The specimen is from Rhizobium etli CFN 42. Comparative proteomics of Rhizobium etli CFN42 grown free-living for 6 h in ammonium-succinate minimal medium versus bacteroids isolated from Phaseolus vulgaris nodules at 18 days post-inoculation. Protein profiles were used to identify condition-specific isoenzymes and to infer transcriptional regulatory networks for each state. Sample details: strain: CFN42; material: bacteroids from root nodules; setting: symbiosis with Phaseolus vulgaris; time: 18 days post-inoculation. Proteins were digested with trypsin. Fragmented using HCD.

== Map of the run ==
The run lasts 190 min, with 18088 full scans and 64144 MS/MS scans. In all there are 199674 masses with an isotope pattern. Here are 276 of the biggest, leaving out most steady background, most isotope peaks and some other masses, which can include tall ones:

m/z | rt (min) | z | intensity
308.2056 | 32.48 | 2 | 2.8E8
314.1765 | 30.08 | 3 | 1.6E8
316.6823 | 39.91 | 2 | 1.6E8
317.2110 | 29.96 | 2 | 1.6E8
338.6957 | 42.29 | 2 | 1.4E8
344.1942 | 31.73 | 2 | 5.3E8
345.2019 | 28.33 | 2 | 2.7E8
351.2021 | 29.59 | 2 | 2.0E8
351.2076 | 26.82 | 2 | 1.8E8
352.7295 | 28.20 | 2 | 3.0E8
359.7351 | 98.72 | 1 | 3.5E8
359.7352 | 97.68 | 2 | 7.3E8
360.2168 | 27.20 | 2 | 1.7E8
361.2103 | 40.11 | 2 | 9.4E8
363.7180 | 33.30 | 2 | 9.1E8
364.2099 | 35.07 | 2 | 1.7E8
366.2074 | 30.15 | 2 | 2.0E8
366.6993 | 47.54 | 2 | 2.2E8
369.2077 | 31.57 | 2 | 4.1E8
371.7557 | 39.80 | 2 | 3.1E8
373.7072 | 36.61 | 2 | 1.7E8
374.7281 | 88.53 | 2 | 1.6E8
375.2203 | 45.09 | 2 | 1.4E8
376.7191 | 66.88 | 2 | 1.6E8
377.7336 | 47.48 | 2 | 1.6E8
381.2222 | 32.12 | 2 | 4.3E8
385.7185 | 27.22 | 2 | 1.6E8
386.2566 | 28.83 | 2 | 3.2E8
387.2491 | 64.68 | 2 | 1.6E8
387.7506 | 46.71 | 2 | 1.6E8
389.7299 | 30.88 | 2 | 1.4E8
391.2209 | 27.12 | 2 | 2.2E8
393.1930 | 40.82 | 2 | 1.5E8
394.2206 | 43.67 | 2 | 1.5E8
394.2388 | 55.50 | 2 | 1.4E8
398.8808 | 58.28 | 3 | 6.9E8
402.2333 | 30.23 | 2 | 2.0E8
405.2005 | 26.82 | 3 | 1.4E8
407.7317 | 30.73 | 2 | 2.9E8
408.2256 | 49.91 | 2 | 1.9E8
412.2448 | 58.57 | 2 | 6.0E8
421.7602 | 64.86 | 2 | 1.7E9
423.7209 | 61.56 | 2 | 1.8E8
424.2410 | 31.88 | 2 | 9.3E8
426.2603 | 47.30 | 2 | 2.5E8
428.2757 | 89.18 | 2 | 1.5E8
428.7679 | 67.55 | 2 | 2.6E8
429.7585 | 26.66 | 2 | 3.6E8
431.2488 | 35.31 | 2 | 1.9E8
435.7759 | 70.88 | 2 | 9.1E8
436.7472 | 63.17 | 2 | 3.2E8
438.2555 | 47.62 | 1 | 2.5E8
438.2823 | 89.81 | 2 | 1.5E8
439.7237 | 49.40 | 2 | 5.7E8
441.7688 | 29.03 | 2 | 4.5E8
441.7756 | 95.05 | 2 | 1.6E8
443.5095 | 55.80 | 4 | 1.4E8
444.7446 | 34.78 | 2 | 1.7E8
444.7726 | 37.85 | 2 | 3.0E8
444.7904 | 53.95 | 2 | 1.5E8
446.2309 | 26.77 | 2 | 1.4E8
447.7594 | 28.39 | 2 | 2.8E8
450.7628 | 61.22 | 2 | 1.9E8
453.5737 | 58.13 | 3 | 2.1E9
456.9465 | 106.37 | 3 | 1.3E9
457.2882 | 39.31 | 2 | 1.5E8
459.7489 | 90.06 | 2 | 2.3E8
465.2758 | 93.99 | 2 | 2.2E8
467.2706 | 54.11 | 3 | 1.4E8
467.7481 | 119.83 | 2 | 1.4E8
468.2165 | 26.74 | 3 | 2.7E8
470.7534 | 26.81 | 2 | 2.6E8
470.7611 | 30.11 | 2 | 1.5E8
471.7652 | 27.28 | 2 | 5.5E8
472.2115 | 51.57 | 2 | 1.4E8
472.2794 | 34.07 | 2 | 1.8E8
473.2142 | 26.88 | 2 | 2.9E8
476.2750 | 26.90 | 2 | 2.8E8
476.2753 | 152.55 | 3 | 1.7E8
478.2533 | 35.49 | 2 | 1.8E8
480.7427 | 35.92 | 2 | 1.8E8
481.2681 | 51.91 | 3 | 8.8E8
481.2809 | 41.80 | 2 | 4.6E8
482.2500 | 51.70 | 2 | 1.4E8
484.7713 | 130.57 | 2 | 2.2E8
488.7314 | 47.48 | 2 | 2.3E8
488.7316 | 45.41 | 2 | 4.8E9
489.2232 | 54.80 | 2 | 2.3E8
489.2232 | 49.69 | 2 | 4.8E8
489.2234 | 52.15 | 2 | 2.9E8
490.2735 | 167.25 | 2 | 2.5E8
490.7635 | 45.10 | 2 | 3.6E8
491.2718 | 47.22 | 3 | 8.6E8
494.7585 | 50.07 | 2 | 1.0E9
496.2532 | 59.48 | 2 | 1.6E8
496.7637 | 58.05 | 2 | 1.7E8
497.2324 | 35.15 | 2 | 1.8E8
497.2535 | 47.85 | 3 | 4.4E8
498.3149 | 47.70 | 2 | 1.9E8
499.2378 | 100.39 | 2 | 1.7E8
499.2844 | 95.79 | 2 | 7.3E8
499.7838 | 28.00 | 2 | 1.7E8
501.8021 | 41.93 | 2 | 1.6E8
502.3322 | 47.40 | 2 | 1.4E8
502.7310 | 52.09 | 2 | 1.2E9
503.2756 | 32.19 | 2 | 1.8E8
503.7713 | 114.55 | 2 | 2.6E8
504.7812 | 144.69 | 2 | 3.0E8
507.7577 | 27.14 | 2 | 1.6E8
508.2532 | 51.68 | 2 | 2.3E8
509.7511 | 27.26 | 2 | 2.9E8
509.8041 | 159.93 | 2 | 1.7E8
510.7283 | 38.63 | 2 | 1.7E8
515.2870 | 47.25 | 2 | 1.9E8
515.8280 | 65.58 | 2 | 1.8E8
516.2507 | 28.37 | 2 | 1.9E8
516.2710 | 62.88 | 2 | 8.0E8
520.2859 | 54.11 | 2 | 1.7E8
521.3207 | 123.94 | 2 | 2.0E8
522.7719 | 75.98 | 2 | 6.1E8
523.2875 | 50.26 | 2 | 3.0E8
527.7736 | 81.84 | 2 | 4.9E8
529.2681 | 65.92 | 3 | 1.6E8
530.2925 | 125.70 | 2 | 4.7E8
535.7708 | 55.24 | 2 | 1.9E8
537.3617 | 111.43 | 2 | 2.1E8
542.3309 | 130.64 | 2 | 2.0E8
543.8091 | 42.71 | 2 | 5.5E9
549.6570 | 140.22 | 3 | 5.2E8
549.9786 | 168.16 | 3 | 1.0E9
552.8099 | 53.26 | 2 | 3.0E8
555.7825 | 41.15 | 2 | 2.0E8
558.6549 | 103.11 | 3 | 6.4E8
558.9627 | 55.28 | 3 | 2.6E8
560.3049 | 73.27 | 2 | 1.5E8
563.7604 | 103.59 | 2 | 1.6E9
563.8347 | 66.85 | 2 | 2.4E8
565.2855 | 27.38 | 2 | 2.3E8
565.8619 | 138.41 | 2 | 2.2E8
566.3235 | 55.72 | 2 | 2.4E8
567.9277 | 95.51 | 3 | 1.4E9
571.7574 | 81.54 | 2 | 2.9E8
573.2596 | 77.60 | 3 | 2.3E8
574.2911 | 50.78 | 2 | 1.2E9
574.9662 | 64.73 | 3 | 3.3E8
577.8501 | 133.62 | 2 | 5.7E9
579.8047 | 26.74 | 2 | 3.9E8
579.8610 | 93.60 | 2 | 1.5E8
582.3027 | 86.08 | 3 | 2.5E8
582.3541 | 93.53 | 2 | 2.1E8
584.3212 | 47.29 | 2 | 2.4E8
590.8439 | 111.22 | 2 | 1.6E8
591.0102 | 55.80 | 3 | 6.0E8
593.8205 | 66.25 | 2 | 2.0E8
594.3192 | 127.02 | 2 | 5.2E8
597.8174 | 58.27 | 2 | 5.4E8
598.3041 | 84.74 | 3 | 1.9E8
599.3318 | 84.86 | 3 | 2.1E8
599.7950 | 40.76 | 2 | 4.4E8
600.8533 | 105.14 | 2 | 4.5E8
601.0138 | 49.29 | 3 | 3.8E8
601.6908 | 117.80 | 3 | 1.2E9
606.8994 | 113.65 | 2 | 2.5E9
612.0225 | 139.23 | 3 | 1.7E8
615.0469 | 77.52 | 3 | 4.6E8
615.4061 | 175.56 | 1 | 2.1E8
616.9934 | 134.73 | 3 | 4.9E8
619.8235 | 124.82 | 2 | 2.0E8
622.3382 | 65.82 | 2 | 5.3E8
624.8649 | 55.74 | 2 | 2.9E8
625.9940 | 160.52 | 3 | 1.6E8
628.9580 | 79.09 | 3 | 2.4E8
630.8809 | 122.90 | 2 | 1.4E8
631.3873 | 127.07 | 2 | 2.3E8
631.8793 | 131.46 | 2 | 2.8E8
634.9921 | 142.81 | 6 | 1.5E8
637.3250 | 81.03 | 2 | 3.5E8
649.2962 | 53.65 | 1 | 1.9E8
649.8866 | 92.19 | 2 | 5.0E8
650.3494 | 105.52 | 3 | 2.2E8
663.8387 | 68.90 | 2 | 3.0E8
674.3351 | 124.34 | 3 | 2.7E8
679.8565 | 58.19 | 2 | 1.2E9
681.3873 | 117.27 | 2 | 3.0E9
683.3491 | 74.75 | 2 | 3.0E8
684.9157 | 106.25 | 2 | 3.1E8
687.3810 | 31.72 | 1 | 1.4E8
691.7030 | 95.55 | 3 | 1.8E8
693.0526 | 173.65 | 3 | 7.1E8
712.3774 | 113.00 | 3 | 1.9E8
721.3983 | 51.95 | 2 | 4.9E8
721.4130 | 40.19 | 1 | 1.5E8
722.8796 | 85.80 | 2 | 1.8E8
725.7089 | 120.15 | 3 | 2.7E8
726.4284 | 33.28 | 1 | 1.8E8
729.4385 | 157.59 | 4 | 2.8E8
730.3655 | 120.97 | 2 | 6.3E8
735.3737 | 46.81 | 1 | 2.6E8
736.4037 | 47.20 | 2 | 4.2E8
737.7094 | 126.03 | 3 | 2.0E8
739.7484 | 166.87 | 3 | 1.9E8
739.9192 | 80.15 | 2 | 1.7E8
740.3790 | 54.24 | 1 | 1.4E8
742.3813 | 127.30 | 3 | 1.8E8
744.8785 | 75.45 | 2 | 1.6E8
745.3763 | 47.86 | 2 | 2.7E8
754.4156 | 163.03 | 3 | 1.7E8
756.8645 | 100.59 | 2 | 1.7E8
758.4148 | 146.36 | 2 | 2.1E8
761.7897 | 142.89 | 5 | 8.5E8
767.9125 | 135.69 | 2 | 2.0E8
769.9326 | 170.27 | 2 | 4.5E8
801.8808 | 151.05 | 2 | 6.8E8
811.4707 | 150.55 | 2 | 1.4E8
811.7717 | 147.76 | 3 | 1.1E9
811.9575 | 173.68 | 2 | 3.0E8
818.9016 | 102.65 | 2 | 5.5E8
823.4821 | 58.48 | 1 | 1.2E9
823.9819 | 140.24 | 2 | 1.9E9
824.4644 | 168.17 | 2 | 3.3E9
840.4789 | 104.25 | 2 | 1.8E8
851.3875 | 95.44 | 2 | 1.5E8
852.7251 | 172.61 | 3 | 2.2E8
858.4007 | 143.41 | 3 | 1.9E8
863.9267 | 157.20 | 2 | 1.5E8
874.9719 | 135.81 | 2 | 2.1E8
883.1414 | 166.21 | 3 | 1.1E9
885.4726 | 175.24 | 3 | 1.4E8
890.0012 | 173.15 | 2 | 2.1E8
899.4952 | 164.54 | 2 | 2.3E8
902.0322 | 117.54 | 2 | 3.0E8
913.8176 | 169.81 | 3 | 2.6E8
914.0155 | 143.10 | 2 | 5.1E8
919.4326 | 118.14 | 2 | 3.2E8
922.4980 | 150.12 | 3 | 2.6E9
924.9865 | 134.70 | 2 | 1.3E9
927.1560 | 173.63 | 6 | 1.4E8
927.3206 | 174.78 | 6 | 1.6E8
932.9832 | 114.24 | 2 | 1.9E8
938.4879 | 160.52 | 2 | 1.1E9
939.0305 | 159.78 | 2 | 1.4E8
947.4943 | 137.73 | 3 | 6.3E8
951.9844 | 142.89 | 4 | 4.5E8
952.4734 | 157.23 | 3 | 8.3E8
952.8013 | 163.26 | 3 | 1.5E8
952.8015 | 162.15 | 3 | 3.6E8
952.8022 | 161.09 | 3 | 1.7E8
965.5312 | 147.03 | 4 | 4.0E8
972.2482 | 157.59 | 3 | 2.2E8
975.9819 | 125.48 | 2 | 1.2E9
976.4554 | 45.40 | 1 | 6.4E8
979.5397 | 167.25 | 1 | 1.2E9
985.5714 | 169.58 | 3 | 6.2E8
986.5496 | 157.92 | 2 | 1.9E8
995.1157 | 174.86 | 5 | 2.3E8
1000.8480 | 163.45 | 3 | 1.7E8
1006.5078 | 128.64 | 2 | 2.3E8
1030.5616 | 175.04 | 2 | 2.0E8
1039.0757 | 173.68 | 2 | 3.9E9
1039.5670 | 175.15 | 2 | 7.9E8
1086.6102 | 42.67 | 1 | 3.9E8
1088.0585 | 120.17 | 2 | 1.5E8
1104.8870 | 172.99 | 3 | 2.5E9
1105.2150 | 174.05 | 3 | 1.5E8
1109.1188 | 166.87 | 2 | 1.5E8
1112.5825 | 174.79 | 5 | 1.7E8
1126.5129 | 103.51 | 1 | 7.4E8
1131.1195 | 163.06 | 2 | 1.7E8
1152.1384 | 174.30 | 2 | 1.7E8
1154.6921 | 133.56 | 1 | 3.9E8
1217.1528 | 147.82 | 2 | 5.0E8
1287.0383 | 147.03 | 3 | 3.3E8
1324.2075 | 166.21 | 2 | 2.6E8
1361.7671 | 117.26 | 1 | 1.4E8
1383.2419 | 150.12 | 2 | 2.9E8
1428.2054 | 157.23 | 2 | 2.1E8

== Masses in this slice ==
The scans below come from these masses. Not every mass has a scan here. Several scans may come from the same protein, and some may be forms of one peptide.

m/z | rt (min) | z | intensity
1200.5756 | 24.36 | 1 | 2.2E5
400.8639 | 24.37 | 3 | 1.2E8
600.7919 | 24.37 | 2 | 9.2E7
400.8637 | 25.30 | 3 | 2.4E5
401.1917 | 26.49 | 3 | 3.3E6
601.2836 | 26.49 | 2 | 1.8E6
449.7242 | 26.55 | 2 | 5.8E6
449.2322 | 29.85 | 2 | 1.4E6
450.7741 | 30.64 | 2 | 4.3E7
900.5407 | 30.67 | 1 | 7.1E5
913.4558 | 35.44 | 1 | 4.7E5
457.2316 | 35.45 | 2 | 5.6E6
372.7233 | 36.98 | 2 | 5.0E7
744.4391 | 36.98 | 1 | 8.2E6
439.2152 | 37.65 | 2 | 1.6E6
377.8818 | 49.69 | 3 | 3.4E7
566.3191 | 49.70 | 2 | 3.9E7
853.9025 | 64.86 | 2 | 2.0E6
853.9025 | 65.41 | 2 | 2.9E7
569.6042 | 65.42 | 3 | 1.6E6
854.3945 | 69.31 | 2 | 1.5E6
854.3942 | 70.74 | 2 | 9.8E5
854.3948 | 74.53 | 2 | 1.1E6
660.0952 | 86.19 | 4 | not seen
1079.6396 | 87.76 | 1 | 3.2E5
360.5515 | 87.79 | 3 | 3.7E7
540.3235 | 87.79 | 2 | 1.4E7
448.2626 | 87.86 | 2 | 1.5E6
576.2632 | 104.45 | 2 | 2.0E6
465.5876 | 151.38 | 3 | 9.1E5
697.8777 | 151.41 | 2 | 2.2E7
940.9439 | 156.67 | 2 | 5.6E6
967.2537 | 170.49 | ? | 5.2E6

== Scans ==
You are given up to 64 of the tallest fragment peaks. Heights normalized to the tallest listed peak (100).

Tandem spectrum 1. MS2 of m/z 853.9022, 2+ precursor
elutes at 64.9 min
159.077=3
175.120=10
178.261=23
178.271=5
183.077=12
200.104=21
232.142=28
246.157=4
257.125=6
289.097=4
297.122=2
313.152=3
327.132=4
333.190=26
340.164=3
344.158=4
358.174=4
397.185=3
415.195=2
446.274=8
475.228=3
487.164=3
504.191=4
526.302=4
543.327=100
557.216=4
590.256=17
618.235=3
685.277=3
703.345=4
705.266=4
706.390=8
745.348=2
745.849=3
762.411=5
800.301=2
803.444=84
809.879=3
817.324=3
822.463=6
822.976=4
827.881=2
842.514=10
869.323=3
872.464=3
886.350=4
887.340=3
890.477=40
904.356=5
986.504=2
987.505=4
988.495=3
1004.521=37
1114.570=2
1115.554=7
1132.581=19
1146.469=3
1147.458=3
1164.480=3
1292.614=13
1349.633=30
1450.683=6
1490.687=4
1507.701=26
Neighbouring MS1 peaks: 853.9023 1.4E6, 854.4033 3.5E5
Call: AQGTGC(+57.02)QNSPYPLTGR
ID confidence: confident
From: Hypothetical conserved protein (RHE_PD00032, Q8KKW2)
Labelled peaks: GT internal (159.077), y1 (175.120), b2-17 (183.077), b2 (200.104), y2 (232.142), b3 (257.125), C(+57.02)Q internal (289.097), y3 (333.190), b4-18 (340.164), QGTG internal (344.158), b4 (358.174), b5-18 (397.185), b5 (415.195), y4 (446.274), y5-17 (526.302), y5 (543.327), b6-18 (557.216), b7-18 (685.277), y6 (706.390), y14-18(2+) (745.348), y14-17(2+) (745.849), b8-17 (800.301), y7 (803.444), y15-17(2+) (809.879), b8 (817.324), y8-18 (872.464), b9-18 (886.350), b9-17 (887.340), y8 (890.477), b9 (904.356), y9-18 (986.504), y9 (1004.521), y10-18 (1114.570), y10-17 (1115.554), y10 (1132.581), b11-18 (1146.469), b11-17 (1147.458), b11 (1164.480), y11 (1292.614), y12 (1349.633), y13 (1450.683), y14-17 (1490.687), y14 (1507.701)

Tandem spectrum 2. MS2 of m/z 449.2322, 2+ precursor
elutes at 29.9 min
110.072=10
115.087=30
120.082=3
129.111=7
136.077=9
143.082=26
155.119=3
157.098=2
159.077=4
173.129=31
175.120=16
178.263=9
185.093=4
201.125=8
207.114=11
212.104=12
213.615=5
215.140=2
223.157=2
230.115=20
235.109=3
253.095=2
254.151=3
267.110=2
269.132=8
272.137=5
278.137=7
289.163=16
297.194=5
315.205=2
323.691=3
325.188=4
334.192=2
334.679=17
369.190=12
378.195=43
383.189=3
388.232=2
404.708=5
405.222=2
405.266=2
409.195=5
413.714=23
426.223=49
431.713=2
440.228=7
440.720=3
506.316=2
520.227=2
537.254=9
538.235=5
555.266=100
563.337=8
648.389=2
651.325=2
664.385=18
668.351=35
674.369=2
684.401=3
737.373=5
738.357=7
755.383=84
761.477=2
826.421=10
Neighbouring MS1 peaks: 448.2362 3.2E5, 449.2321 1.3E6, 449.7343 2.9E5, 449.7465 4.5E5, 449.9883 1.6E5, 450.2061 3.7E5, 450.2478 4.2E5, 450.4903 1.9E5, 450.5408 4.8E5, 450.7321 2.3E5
Call: AASHNELR
ID confidence: possible
From: DNA/RNA helicase ATP-binding domain-containing protein (NXC12_PD00415, A0AAN1BLL3), if the peptide is right
Labelled peaks: Imm-H (110.072), a2 (115.087), b2 (143.082), AS internal (159.077), y1 (175.120), b3-18 (212.104), b3 (230.115), y5(2+) (334.679), y6-18(2+) (369.190), y6(2+) (378.195), y7-18(2+) (404.708), y7(2+) (413.714), precursor-18(2+) (440.228), precursor-17(2+) (440.720), y5-17 (651.325), y5 (668.351), y6-18 (737.373), y6-17 (738.357), y6 (755.383), y7 (826.421)

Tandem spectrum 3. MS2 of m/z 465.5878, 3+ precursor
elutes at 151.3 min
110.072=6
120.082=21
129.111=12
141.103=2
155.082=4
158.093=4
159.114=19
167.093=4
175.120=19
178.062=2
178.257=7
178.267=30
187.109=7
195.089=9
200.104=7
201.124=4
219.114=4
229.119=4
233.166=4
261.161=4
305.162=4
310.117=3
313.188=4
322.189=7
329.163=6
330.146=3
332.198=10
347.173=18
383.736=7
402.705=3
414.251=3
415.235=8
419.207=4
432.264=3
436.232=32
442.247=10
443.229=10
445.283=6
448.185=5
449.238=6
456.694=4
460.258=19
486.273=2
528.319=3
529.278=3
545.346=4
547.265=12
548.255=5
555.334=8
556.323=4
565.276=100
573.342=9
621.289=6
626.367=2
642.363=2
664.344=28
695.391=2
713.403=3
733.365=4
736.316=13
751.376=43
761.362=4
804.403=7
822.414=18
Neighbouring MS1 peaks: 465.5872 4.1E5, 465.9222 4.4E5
Call: QAFLLASVENFR
ID confidence: confident
From: Two-component response regulator protein (tcrX, Q2K547)
Labelled peaks: Imm-F (120.082), y1-17 (158.093), SV-28 internal (159.114), y1 (175.120), SV internal (187.109), b2 (200.104), VE-28 internal (201.124), AF internal (219.114), VE internal (229.119), FL-28 internal (233.166), FL internal (261.161), y2-17 (305.162), y2 (322.189), b3-18 (329.163), b3-17 (330.146), AFL internal (332.198), b3 (347.173), y7-18(2+) (402.705), y3-17 (419.207), a4 (432.264), y3 (436.232), b4-18 (442.247), b4-17 (443.229), AFLL internal (445.283), b4 (460.258), a5 (545.346), y4-18 (547.265), b5-18 (555.334), y4 (565.276), b5 (573.342), b6-18 (626.367), y5 (664.344), b7-18 (713.403), y6-18 (733.365), y6 (751.376), y7-18 (804.403), y7 (822.414)

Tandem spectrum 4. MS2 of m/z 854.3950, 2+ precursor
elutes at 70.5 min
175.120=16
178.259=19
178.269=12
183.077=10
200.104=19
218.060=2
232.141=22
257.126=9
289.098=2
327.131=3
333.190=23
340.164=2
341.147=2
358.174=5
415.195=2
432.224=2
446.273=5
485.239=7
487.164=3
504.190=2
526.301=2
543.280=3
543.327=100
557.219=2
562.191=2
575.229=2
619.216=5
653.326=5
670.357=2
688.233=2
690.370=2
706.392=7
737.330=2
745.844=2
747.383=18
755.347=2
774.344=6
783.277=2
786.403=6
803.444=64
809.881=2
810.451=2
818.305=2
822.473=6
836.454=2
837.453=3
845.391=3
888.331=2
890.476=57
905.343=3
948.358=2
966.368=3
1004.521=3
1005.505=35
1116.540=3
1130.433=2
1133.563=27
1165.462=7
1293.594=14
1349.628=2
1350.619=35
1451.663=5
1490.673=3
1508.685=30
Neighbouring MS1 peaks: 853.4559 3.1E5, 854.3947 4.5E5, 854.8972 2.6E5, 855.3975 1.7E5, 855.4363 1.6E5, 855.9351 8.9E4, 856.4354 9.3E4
Compared with scan 1, this peptide measures about 0.99 Da heavier. Shared peaks include that scan's y1, y2, y3, y4, y5, y6, y7 and y8. Moved by the same mass: scan 1's b9 to 905.343, b11 to 1165.462, y9 to 1005.505, y10 to 1133.563, y11 to 1293.594.
Call: AQGTGC(+57.02)QN(+0.98)SPYPLTGR
ID confidence: probable
From: Hypothetical conserved protein (RHE_PD00032, Q8KKW2)
Labelled peaks: y1 (175.120), b2-17 (183.077), b2 (200.104), GC(+57.02) internal (218.060), y2 (232.141), b3 (257.126), C(+57.02)Q internal (289.098), y3 (333.190), b4-18 (340.164), b4-17 (341.147), b4 (358.174), b5 (415.195), y4 (446.273), y5-17 (526.301), y5 (543.327), b6-18 (557.219), b6 (575.229), y6 (706.392), y14-18(2+) (745.844), y7 (803.444), precursor-18(2+) (845.391), y8 (890.476), b9 (905.343), y9 (1005.505), y10-17 (1116.540), y10 (1133.563), b11 (1165.462), y11 (1293.594), y12 (1350.619), y13 (1451.663), y14-18 (1490.673), y14 (1508.685)

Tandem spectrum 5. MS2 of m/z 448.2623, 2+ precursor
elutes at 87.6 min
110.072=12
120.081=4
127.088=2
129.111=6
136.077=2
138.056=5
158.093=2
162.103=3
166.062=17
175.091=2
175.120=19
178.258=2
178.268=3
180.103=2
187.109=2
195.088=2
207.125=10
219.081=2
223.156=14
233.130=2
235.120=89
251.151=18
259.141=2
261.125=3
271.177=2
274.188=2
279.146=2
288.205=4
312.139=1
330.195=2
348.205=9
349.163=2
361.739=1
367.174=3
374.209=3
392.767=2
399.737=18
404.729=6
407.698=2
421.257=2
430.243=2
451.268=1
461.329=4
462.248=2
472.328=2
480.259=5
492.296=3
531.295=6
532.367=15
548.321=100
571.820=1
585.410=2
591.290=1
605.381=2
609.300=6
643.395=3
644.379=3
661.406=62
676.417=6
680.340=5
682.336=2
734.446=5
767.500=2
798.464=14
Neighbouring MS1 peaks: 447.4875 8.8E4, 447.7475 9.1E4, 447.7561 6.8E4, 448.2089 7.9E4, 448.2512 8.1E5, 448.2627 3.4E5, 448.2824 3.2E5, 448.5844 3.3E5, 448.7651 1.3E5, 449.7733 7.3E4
Call: PHLPYLR
ID confidence: confident
From: Two-component response regulator protein (tcrX, Q2K547)
Labelled peaks: Imm-H (110.072), Imm-Y (136.077), y1-17 (158.093), y1 (175.120), a2 (207.125), HL-28 internal (223.156), PY-28 internal (233.130), b2 (235.120), HL internal (251.151), PY internal (261.125), y2-17 (271.177), y2 (288.205), b3-18 (330.195), b3 (348.205), LPY internal (374.209), y6(2+) (399.737), y3 (451.268), y4-17 (531.295), y4 (548.321), y5-17 (644.379), y5 (661.406), y6 (798.464)

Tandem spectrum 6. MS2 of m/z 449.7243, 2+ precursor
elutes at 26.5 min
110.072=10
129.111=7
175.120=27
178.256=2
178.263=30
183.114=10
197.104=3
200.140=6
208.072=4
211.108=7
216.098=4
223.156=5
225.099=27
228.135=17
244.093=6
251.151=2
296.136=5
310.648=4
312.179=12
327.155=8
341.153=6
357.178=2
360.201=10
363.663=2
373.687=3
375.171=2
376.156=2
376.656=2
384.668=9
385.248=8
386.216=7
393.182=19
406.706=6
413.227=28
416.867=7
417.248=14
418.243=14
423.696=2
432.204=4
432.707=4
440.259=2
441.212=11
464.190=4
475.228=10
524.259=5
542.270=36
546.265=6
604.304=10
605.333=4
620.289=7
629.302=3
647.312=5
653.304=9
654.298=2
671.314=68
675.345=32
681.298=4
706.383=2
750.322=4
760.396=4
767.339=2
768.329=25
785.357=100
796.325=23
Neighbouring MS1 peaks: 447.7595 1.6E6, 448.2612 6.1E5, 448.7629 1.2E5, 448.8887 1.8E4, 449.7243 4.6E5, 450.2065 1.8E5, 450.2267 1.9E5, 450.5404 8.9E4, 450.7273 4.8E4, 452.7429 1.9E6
Call: INQ(+0.98)ETHR
ID confidence: confident
From: 30S ribosomal protein S1 (rpsA, Q2KE13)
Labelled peaks: Imm-H (110.072), y1 (175.120), a2 (200.140), b2-17 (211.108), NQ(+0.98)-28 internal (216.098), b2 (228.135), NQ(+0.98) internal (244.093), y2 (312.179), y5-18(2+) (327.155), b3 (357.178), y6-17(2+) (384.668), y6(2+) (393.182), y3 (413.227), precursor-17(2+) (441.212), y4-18 (524.259), y4 (542.270), y5-18 (653.304), y5 (671.314), y6-18 (767.339), y6-17 (768.329), y6 (785.357)

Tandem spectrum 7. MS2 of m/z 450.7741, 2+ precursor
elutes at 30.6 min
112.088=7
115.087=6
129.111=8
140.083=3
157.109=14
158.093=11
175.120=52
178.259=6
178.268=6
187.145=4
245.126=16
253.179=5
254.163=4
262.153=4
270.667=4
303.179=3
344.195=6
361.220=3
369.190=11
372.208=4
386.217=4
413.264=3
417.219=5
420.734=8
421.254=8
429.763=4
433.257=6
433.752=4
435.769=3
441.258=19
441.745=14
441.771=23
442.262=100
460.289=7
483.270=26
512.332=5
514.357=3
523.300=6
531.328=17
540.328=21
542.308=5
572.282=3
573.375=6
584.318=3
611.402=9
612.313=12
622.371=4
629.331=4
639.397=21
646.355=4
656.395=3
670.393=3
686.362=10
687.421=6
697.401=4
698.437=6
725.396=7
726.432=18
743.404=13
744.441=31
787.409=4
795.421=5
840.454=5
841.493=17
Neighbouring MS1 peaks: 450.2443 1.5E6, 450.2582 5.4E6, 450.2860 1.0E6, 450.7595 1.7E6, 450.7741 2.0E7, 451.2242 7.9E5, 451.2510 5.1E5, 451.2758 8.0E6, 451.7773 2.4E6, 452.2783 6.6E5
Call: RGNIVVSR
ID confidence: confident
From: 30S ribosomal protein S1 (rpsA, Q2KE13)
Labelled peaks: Imm-R-17 (112.088), y1-18 (157.109), y1-17 (158.093), y1 (175.120), y2-17 (245.126), y2 (262.153), b5(2+) (270.667), y3-17 (344.195), y3 (361.220), a4 (413.264), b4 (441.258), precursor-18(2+) (441.771), precursor-17(2+) (442.262), y4 (460.289), a5 (512.332), b5-17 (523.300), b5 (540.328), y5 (573.375), a6 (611.402), b6-17 (622.371), b6 (639.397), y6-17 (670.393), y6 (687.421), a7 (698.437), b7 (726.432), y7 (744.441)
Probably co-isolated: RPDGSVIR [z=2] - b2 (254.163), b3 (369.190), y5 (531.328), b6 (612.313), y6 (646.355), b7 (725.396), y7 (743.404)

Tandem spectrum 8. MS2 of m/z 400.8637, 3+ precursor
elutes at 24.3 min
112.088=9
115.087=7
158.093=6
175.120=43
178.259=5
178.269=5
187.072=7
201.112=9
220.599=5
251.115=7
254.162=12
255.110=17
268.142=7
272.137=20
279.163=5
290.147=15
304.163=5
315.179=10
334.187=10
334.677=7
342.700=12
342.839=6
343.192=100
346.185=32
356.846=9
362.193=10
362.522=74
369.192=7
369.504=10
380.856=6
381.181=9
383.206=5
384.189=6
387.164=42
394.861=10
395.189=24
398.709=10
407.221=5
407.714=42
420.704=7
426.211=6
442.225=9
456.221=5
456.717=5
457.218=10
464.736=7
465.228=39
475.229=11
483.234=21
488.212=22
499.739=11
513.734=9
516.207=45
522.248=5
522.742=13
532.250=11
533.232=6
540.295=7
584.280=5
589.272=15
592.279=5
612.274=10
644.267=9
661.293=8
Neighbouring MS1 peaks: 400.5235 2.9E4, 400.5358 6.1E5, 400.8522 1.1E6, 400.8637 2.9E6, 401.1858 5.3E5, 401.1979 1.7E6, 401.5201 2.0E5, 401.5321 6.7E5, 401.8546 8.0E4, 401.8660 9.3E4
Call: DRDEQRPER
ID confidence: confident
From: 30S ribosomal protein S1 (rpsA, Q2KE13)
Labelled peaks: Imm-R-17 (112.088), y1-17 (158.093), y1 (175.120), y3(2+) (201.112), b2-17 (255.110), b2 (272.137), y4(2+) (279.163), y2 (304.163), y5-18(2+) (334.187), y5-17(2+) (334.677), y5(2+) (343.192), y8(3+) (362.522), y3-18 (383.206), y3-17 (384.189), b3 (387.164), precursor-18(3+) (394.861), precursor-17(3+) (395.189), y6-18(2+) (398.709), y6(2+) (407.714), y7-18(2+) (456.221), y7-17(2+) (456.717), y7(2+) (465.228), a4 (488.212), b8(2+) (513.734), b4 (516.207), y4-17 (540.295), b5 (644.267)
Probably co-isolated: RPNGGEGGEGNR [z=3] - b2 (254.162), y3 (346.185), y4 (475.229), y5 (532.250), y6 (589.272)

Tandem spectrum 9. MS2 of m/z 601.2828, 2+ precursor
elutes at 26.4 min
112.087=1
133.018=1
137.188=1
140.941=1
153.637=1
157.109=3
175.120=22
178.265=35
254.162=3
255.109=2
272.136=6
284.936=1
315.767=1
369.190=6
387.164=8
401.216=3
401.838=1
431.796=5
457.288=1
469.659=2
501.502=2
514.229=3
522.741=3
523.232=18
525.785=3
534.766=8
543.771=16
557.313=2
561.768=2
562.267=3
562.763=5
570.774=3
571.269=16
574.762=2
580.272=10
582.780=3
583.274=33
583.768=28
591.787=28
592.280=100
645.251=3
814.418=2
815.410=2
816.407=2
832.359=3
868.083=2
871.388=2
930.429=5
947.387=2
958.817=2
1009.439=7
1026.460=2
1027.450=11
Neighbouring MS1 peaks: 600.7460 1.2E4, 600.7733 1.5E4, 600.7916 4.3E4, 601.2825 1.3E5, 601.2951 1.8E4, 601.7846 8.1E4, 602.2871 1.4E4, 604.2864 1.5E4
Against scan 8, the neutral mass is about 0.98 Da heavier. Recurring here: that scan's b2, b3 and y1. Moved by the same mass, divided by the ion's charge: scan 8's b5 to 645.251, b8(2+) to 514.229.
Call: DRDEQ(+0.98)RPER
ID confidence: confident
From: 30S ribosomal protein S1 (rpsA, Q2KE13)
Labelled peaks: Imm-R-17 (112.087), y1-18 (157.109), y1 (175.120), RP internal (254.162), b2-17 (255.109), b2 (272.136), b3 (387.164), y3 (401.216), b8(2+) (514.229), y8-18(2+) (534.766), y8(2+) (543.771), y4 (557.313), precursor-18(2+) (592.280), b5 (645.251), y6 (815.410), y6 isotope (816.407), y7 (930.429), b8-18 (1009.439), b8 (1027.450)

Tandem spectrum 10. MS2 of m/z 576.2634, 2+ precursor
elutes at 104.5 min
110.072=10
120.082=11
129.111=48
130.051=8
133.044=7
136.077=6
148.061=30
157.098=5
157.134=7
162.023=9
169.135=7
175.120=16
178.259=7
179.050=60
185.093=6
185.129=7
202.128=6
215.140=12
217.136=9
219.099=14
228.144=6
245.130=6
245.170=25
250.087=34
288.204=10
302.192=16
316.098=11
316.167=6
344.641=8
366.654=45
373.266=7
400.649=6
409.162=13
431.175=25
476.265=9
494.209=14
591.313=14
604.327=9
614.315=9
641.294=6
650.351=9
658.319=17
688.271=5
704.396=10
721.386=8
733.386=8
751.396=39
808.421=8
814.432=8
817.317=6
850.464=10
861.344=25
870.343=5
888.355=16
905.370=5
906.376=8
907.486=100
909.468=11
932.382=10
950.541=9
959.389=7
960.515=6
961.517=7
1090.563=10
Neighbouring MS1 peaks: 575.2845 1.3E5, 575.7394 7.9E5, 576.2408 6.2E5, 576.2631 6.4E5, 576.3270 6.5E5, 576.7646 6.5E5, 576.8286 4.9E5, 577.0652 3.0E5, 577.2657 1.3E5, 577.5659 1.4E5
Call: no confident match

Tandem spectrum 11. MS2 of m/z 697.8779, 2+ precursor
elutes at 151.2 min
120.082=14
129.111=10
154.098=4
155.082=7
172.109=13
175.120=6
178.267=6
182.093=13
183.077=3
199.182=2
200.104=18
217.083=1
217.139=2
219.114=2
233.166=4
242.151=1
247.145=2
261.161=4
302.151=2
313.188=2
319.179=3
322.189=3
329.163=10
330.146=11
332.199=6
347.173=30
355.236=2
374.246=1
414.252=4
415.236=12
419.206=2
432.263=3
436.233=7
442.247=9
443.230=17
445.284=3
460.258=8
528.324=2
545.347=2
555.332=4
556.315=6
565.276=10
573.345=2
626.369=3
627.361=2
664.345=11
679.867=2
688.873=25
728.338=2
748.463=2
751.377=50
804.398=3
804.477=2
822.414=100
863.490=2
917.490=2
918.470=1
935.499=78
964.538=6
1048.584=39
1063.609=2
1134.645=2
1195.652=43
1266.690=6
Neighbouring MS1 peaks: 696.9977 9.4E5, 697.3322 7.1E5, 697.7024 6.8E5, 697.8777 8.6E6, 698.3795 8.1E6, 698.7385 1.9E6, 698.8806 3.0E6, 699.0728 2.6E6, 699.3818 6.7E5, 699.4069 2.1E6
Same neutral mass as scan 3, at another charge and at about the same time. Recurring here: that scan's b5, y1, y2, y3, y4, y5, y6 and y7.
Call: QAFLLASVENFR
ID confidence: confident
From: Two-component response regulator protein (tcrX, Q2K547)
Labelled peaks: Imm-F (120.082), a2 (172.109), y1 (175.120), b2-18 (182.093), b2-17 (183.077), b2 (200.104), AF internal (219.114), FL-28 internal (233.166), FL internal (261.161), a3 (319.179), y2 (322.189), b3-18 (329.163), b3-17 (330.146), AFL internal (332.199), b3 (347.173), FLL internal (374.246), y3-17 (419.206), a4 (432.263), y3 (436.233), b4-18 (442.247), b4-17 (443.230), AFLL internal (445.284), b4 (460.258), a5 (545.347), b5-18 (555.332), b5-17 (556.315), y4 (565.276), b5 (573.345), b6-18 (626.369), y5 (664.345), precursor-18(2+) (688.873), y6 (751.377), y7-18 (804.398), y7 (822.414), y8-18 (917.490), y8-17 (918.470), y8 (935.499), y9 (1048.584), y10 (1195.652), y11 (1266.690)

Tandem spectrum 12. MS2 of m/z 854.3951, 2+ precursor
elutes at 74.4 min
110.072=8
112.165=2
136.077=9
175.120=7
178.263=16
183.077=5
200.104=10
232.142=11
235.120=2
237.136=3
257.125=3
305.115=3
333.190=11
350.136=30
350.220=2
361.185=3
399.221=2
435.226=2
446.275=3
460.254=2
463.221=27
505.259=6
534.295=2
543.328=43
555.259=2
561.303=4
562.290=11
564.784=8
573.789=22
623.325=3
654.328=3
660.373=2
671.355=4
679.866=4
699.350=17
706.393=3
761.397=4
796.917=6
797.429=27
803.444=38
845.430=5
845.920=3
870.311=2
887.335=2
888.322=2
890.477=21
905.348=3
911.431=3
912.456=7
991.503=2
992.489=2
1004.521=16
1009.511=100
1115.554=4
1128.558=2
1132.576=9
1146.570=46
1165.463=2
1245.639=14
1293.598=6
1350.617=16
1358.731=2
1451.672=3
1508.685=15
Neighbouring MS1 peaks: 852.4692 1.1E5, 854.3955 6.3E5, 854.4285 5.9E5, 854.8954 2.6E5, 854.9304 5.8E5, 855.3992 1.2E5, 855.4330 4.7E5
The same precursor as scan 4, but 4 min later. A modification may sit on another residue here, which would move the fragments between the two sites. The peaks in common include scan 4's y5, y6, y7, y8, y11, y12, y13 and y14.
Call: AQGTGC(+57.02)Q(+0.98)NSPYPLTGR
ID confidence: probable
From: Hypothetical conserved protein (RHE_PD00032, Q8KKW2)
Labelled peaks: Imm-Y (136.077), y1 (175.120), b2-17 (183.077), b2 (200.104), y2 (232.142), b3 (257.125), y3 (333.190), y4 (446.275), y5 (543.328), y6 (706.393), y7 (803.444), b9-18 (887.335), b9-17 (888.322), y8 (890.477), b9 (905.348), y9 (1004.521), y10-18 (1115.554), b11 (1165.463), y11 (1293.598), y12 (1350.617), y13 (1451.672), y14 (1508.685)

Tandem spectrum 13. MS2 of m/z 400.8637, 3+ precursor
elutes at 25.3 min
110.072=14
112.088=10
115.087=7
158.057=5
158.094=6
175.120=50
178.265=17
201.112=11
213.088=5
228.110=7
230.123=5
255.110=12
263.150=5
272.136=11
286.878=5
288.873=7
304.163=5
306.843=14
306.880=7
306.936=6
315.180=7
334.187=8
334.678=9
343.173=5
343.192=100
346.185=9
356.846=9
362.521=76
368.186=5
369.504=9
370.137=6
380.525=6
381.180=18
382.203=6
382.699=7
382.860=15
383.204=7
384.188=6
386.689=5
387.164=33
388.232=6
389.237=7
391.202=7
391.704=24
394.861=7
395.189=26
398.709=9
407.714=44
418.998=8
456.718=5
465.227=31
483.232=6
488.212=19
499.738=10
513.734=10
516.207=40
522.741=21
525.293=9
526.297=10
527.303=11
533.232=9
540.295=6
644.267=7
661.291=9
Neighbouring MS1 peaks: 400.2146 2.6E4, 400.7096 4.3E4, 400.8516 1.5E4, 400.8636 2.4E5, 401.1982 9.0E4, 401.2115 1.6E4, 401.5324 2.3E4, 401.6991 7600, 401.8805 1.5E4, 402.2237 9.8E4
The same precursor as scan 8. Shared peaks include scan 8's b8(2+), y1, y2, y3(2+), y5(2+), y6(2+), y7(2+) and y8(3+).
Call: DRDEQRPER
ID confidence: confident
From: 30S ribosomal protein S1 (rpsA, Q2KE13)
Labelled peaks: Imm-R-17 (112.088), y1-17 (158.094), y1 (175.120), y3(2+) (201.112), b2-17 (255.110), b2 (272.136), y2 (304.163), y5-18(2+) (334.187), y5-17(2+) (334.678), y5(2+) (343.192), y8(3+) (362.521), b3-17 (370.137), y3-18 (383.204), y3-17 (384.188), b3 (387.164), precursor-18(3+) (394.861), precursor-17(3+) (395.189), y6-18(2+) (398.709), y6(2+) (407.714), y7-17(2+) (456.718), y7(2+) (465.227), a4 (488.212), b8(2+) (513.734), b4 (516.207), y4-17 (540.295), b5 (644.267)

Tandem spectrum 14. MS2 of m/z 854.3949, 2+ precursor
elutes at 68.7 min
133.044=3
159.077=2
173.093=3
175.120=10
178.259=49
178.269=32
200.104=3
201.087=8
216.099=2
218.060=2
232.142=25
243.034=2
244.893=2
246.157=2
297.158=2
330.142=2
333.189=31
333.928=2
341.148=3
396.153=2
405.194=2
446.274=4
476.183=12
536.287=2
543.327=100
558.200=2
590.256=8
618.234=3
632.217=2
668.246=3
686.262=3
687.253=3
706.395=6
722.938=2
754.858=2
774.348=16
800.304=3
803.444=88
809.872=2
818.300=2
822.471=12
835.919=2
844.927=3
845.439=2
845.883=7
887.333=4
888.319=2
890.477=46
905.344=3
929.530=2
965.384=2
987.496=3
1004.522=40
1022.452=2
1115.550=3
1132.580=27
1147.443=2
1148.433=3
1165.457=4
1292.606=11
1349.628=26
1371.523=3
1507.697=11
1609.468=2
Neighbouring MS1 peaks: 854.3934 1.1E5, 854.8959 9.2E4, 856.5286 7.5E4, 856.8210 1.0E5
Same precursor as scan 4, but 2 min earlier. A modification may sit on another residue here, which would move the fragments between the two sites. Recurring here: scan 4's y1, y2, y3, y4, y5, y6, y7 and y8.
Call: AQ(+0.98)GTGC(+57.02)QNSPYPLTGR
ID confidence: confident
From: Hypothetical conserved protein (RHE_PD00032, Q8KKW2)
Labelled peaks: Imm-C(cam) (133.044), GT internal (159.077), a2 (173.093), y1 (175.120), b2 (201.087), GTG internal (216.099), GC(+57.02) internal (218.060), y2 (232.142), QNS internal (330.142), y3 (333.189), b4-18 (341.148), y4 (446.274), y5 (543.327), b6-18 (558.200), b7-18 (686.262), y6 (706.395), b8-18 (800.304), y7 (803.444), y15-18(2+) (809.872), precursor-17(2+) (845.883), b9-18 (887.333), b9-17 (888.319), y8 (890.477), b9 (905.344), y9-17 (987.496), y9 (1004.522), y10-17 (1115.550), y10 (1132.580), b11-18 (1147.443), b11-17 (1148.433), b11 (1165.457), y11 (1292.606), y12 (1349.628), y14 (1507.697)

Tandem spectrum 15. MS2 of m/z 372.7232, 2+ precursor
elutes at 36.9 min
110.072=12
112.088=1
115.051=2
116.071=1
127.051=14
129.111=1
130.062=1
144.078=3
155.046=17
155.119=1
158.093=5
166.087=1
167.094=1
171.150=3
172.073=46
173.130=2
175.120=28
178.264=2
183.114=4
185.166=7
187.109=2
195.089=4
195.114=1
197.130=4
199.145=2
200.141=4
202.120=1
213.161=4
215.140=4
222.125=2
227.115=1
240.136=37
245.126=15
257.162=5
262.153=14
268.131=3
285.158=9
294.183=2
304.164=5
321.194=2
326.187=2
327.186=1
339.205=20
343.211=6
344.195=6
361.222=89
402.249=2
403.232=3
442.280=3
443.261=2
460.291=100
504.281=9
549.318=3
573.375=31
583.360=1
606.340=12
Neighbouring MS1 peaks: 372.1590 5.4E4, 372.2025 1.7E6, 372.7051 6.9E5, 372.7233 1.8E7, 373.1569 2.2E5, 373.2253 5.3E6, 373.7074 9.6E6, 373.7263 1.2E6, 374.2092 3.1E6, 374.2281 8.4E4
Compared with scan 7, this peptide measures about 156.10 Da lighter. The peaks in common include scan 7's y1, y2, y3, y4 and y5. Shifted by that mass: that scan's b4 to 285.158 (b3 here).
Call: GNIVVSR
ID confidence: confident
From: 30S ribosomal protein S1 (rpsA, Q2KE13)
Labelled peaks: Imm-R-17 (112.088), a2 (144.078), b2-17 (155.046), y1-17 (158.093), VV-28 internal (171.150), b2 (172.073), y1 (175.120), IV-28 internal (185.166), VS internal (187.109), VV internal (199.145), IV internal (213.161), y2-17 (245.126), a3 (257.162), y2 (262.153), b3-17 (268.131), b3 (285.158), y3-18 (343.211), y3-17 (344.195), y3 (361.222), y4-18 (442.280), y4-17 (443.261), y4 (460.291), y5 (573.375)

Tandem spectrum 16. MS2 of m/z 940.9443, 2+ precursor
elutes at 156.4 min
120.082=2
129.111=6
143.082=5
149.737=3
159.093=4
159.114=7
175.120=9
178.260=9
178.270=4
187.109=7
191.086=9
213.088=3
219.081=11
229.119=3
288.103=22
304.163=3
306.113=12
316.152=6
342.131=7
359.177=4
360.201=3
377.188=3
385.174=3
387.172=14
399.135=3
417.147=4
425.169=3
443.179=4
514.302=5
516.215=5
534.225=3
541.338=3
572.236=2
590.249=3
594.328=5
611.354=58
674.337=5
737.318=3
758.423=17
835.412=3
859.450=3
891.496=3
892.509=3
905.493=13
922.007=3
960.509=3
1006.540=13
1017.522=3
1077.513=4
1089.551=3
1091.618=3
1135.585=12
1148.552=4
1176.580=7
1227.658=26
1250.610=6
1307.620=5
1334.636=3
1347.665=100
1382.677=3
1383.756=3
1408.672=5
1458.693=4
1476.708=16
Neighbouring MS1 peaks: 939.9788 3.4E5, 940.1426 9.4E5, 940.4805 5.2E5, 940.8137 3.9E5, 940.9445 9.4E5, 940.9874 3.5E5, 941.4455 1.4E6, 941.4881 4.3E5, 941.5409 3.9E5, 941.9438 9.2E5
Call: SMSVEPDETFFPPLER
ID confidence: confident
From: Aminotransferase (aatCch, Q2K918)
Labelled peaks: Imm-F (120.082), SV-28 internal (159.114), y1 (175.120), SV internal (187.109), a2 (191.086), PD internal (213.088), b2 (219.081), VE internal (229.119), b3-18 (288.103), y2 (304.163), b3 (306.113), SVE internal (316.152), EPD internal (342.131), b4-18 (387.172), PDET internal (443.179), y4 (514.302), b5-18 (516.215), b5 (534.225), PDETF internal (590.249), y5-17 (594.328), y5 (611.354), y11(2+) (674.337), PDETFF internal (737.318), y6 (758.423), y7 (905.493), y8 (1006.540), y9 (1135.585), y10 (1250.610), y11 (1347.665), y12-18 (1458.693), y12 (1476.708)

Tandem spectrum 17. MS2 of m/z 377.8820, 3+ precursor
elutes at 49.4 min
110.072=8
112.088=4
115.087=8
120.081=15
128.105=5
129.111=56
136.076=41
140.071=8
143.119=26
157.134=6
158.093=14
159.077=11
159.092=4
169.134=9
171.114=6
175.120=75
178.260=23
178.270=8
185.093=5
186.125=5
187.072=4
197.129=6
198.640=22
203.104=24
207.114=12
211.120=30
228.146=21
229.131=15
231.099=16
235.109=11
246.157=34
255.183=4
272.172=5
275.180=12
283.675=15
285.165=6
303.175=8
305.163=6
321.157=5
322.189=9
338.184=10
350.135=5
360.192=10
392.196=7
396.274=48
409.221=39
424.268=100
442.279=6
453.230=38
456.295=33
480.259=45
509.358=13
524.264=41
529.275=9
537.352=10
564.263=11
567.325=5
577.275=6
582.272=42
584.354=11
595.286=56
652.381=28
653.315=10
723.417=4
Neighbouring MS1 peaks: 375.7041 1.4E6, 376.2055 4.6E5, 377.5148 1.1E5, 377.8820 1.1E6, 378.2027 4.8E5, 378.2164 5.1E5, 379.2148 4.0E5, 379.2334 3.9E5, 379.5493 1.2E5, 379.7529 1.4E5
Call: ARPVIDAYAR
ID confidence: confident
From: Probable 3-hydroxyisobutyrate dehydrogenase protein (RHE_CH02433, Q2K7H5)
Labelled peaks: Imm-R-17 (112.088), Imm-Y (136.076), y1-17 (158.093), DA-28 internal (159.077), PV-28 internal (169.134), y1 (175.120), DA internal (187.072), PV internal (197.129), AY-28 internal (207.114), b2-17 (211.120), b2 (228.146), y2-17 (229.131), AY internal (235.109), y2 (246.157), DAY internal (350.135), y3-17 (392.196), a4 (396.274), y3 (409.221), b4 (424.268), y4 (480.259), a5 (509.358), b5 (537.352), y5-18 (577.275), y5 (595.286), b6 (652.381), b7 (723.417)

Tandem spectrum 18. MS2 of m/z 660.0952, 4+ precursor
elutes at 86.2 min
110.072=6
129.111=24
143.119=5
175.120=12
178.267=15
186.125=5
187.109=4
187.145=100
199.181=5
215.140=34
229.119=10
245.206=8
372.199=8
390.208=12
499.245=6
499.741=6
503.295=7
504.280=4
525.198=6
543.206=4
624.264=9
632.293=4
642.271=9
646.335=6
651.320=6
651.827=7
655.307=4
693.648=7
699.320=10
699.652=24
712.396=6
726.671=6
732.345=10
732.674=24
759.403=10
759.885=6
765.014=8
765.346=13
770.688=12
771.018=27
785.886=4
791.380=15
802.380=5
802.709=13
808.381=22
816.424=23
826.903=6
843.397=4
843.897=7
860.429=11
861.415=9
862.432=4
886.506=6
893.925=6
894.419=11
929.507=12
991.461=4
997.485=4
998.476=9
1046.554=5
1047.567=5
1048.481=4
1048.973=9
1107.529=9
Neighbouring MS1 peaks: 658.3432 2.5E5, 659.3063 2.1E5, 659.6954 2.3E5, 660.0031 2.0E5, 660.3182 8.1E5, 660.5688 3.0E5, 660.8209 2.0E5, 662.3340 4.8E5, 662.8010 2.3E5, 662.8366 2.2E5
Call: no peptide assigned

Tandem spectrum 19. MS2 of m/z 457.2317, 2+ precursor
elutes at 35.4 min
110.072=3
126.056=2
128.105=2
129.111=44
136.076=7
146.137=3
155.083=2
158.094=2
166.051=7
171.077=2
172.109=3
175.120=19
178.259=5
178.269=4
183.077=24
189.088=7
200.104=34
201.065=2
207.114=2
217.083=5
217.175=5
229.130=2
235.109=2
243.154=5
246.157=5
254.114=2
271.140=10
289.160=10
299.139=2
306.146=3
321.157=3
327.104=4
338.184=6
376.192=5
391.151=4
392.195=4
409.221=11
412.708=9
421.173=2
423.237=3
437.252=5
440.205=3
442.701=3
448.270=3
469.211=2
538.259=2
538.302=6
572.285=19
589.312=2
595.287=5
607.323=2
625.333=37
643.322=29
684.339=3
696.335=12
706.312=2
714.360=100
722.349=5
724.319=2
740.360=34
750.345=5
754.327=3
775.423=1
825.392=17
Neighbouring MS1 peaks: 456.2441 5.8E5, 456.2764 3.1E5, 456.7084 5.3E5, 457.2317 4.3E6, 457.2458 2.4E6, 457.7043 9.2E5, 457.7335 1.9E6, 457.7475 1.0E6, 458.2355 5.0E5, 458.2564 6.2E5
Call: AQAAYYAR
ID confidence: confident
From: Aminotransferase (aatCch, Q2K918)
Labelled peaks: Imm-Y (136.076), y1-17 (158.094), a2 (172.109), y1 (175.120), b2-17 (183.077), b2 (200.104), AY-28 internal (207.114), y2-17 (229.130), AY internal (235.109), y2 (246.157), b3-17 (254.114), b3 (271.140), AAY internal (306.146), y3-17 (392.195), y3 (409.221), AAYY internal (469.211), y4 (572.285), y5 (643.322), y6 (714.360), y7-17 (825.392)

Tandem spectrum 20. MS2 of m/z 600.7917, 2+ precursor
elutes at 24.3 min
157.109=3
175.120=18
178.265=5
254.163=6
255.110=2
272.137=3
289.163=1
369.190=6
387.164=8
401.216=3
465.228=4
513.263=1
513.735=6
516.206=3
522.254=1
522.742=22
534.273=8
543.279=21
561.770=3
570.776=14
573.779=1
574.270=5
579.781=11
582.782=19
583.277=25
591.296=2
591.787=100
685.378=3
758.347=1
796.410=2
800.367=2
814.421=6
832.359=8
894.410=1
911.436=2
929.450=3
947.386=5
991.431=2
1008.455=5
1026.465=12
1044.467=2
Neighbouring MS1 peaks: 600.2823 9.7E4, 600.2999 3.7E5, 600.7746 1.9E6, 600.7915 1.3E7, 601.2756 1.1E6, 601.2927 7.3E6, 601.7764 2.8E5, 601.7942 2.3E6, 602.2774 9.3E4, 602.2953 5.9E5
Same neutral mass as scan 8, at another charge and at about the same time. Recurring here: scan 8's b2, b3, b4, b8(2+), y1 and y7(2+).
Call: DRDEQRPER
ID confidence: confident
From: 30S ribosomal protein S1 (rpsA, Q2KE13)
Labelled peaks: y1-18 (157.109), y1 (175.120), RP internal (254.163), b2-17 (255.110), b2 (272.137), b3 (387.164), y3 (401.216), y7(2+) (465.228), b8(2+) (513.735), b4 (516.206), y8-18(2+) (534.273), y8(2+) (543.279), precursor-18(2+) (591.787), y5 (685.378), y6-18 (796.410), b6 (800.367), y6 (814.421), y7-18 (911.436), y7 (929.450), b8-18 (1008.455), b8 (1026.465)

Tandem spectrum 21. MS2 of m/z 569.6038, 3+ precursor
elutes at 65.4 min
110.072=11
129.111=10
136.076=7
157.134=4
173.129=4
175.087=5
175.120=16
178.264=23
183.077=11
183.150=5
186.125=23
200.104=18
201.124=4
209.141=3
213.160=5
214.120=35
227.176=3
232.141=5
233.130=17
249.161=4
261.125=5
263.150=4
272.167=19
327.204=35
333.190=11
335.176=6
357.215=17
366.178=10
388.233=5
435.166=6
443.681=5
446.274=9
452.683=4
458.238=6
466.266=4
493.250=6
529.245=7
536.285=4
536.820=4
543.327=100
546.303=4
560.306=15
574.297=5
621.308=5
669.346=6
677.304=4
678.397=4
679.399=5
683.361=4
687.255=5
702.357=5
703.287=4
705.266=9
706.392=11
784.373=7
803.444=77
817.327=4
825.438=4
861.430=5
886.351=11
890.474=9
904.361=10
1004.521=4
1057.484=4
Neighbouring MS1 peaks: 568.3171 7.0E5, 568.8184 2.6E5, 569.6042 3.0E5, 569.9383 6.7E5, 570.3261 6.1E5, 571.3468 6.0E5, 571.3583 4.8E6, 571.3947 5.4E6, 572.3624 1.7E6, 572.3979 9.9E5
Same neutral mass as scan 1, at another charge. The peaks in common include that scan's y2, y3, y4, y5, y6, y7, y8 and y9.
Call: AQGTGC(+57.02)QNSPYPLTGR
ID confidence: confident
From: Hypothetical conserved protein (RHE_PD00032, Q8KKW2)
Labelled peaks: Imm-Y (136.076), y1 (175.120), b2-17 (183.077), b2 (200.104), y2 (232.141), PY-28 internal (233.130), PY internal (261.125), y5(2+) (272.167), y3 (333.190), y4 (446.274), y5 (543.327), b7 (703.287), y6 (706.392), y7 (803.444), b8 (817.327), b9-18 (886.351), y8 (890.474), b9 (904.361), y9 (1004.521)

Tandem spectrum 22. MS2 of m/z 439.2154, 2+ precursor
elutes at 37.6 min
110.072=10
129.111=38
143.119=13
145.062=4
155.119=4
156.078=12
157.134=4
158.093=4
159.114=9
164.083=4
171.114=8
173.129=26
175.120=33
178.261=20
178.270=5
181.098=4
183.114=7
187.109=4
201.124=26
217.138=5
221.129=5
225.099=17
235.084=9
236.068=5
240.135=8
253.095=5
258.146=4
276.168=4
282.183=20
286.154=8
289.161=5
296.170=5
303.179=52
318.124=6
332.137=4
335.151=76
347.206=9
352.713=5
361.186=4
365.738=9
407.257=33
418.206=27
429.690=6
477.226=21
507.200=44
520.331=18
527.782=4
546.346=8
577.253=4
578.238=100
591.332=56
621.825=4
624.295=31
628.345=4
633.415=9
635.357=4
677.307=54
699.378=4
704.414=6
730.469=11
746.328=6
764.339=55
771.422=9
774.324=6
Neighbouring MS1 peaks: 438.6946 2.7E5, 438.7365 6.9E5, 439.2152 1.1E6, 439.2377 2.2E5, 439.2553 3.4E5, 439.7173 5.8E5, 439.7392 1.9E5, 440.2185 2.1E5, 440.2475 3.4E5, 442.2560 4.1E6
Call: LSGGEMQR
ID confidence: likely
From: Probable sugar ABC transporter, ATP-binding protein (RHE_PF00378, Q2JYR8), if the peptide is right
Labelled peaks: y1-17 (158.093), a2 (173.129), y1 (175.120), b2-18 (183.114), b2 (201.124), b3-18 (240.135), b3 (258.146), y2-17 (286.154), y2 (303.179), y6 (677.307), y7-18 (746.328), y7 (764.339)

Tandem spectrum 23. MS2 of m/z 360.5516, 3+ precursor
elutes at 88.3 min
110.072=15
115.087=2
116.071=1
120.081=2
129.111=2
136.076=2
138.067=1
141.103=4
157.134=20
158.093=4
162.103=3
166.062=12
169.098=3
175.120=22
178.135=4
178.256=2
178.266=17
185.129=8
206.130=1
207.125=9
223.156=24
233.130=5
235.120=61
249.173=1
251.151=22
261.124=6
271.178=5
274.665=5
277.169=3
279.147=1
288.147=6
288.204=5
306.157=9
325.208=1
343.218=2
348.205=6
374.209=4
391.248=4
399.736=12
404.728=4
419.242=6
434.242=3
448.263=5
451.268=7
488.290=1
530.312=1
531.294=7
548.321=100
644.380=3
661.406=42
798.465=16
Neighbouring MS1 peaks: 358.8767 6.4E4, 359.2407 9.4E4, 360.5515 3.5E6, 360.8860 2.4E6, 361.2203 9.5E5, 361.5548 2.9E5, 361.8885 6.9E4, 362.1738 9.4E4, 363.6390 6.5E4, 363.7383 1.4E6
Against scan 5, the neutral mass is about 184.12 Da heavier. Recurring here: scan 5's y1, y2, y3, y4, y5, y6 and y6(2+). Moved by the same mass: that scan's b2 to 419.242 (b4 here).
Call: IAPHLPYLR
ID confidence: confident
From: Two-component response regulator protein (tcrX, Q2K547)
Labelled peaks: Imm-H (110.072), Imm-Y (136.076), AP-28 internal (141.103), a2 (157.134), y1-17 (158.093), AP internal (169.098), y1 (175.120), b2 (185.129), PH-28 internal (207.125), HL-28 internal (223.156), PY-28 internal (233.130), PH internal (235.120), HL internal (251.151), PY internal (261.124), y2-17 (271.178), y4(2+) (274.665), y2 (288.204), APH internal (306.157), PHL internal (348.205), LPY internal (374.209), a4 (391.248), y6(2+) (399.736), b4 (419.242), y3-17 (434.242), y7(2+) (448.263), y3 (451.268), y4-18 (530.312), y4-17 (531.294), y4 (548.321), y5-17 (644.380), y5 (661.406), y6 (798.465)

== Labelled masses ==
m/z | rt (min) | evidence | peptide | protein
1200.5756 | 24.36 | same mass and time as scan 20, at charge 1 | DRDEQRPER | rpsA
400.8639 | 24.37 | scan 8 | DRDEQRPER | rpsA
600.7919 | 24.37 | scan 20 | DRDEQRPER | rpsA
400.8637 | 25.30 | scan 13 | DRDEQRPER | rpsA
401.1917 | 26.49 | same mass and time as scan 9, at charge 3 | DRDEQ(+0.98)RPER | rpsA
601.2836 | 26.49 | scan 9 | DRDEQ(+0.98)RPER | rpsA
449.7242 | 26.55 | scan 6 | INQ(+0.98)ETHR | rpsA
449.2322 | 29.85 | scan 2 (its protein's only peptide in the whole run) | AASHNELR (only a guess) | DNA/RNA helicase ATP-binding domain-containing protein (A0AAN1BLL3), if the peptide is right (rests on one peptide)
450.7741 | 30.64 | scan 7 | RGNIVVSR | rpsA
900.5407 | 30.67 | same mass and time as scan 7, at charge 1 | RGNIVVSR | rpsA
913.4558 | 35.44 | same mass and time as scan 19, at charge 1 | AQAAYYAR | aatCch
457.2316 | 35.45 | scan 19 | AQAAYYAR | aatCch
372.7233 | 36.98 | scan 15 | GNIVVSR | rpsA
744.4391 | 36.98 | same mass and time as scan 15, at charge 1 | GNIVVSR | rpsA
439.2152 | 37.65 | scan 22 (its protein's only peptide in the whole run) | LSGGEMQR (uncertain) | Probable sugar ABC transporter, ATP-binding protein (Q2JYR8), if the peptide is right (rests on one peptide)
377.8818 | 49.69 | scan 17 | ARPVIDAYAR | Probable 3-hydroxyisobutyrate dehydrogenase protein (Q2K7H5)
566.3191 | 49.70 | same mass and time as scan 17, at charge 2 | ARPVIDAYAR | Probable 3-hydroxyisobutyrate dehydrogenase protein (Q2K7H5)
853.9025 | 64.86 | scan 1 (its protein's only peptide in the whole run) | AQGTGC(+57.02)QNSPYPLTGR | Hypothetical conserved protein (Q8KKW2) (rests on one peptide)
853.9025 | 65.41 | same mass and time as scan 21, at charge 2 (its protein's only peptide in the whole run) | AQGTGC(+57.02)QNSPYPLTGR | Hypothetical conserved protein (Q8KKW2) (rests on one peptide)
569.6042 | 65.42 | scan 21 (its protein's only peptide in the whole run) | AQGTGC(+57.02)QNSPYPLTGR | Hypothetical conserved protein (Q8KKW2) (rests on one peptide)
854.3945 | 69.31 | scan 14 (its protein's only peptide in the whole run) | AQ(+0.98)GTGC(+57.02)QNSPYPLTGR | Hypothetical conserved protein (Q8KKW2) (rests on one peptide)
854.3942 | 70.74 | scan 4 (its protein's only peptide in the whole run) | AQGTGC(+57.02)QN(+0.98)SPYPLTGR | Hypothetical conserved protein (Q8KKW2) (rests on one peptide)
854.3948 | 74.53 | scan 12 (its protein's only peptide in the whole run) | AQGTGC(+57.02)Q(+0.98)NSPYPLTGR | Hypothetical conserved protein (Q8KKW2) (rests on one peptide)
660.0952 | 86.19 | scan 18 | not assigned | -
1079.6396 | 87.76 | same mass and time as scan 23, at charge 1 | IAPHLPYLR | tcrX
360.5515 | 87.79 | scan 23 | IAPHLPYLR | tcrX
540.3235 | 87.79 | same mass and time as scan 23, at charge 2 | IAPHLPYLR | tcrX
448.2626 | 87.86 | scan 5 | PHLPYLR | tcrX
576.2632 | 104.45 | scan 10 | not assigned | -
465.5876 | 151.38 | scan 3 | QAFLLASVENFR | tcrX
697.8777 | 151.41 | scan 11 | QAFLLASVENFR | tcrX
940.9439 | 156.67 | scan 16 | SMSVEPDETFFPPLER | aatCch
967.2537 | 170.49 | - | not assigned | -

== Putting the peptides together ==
- Scans 3, 5, 11 and 23: 3 peptides of Two-component response regulator protein (tcrX, Q2K547). These scans cover residues 7-15 and 97-108 of its 264 residues.
- Scans 6, 7, 8, 9, 13, 15 and 20: 4 peptides of 30S ribosomal protein S1 (rpsA, Q2KE13). These scans cover residues 169-176, 254-260 and 496-504 of its 567 residues.
- Scans 16 and 19: 2 peptides of Aminotransferase (aatCch, Q2K918). These scans cover residues 80-87 and 146-161 of its 409 residues.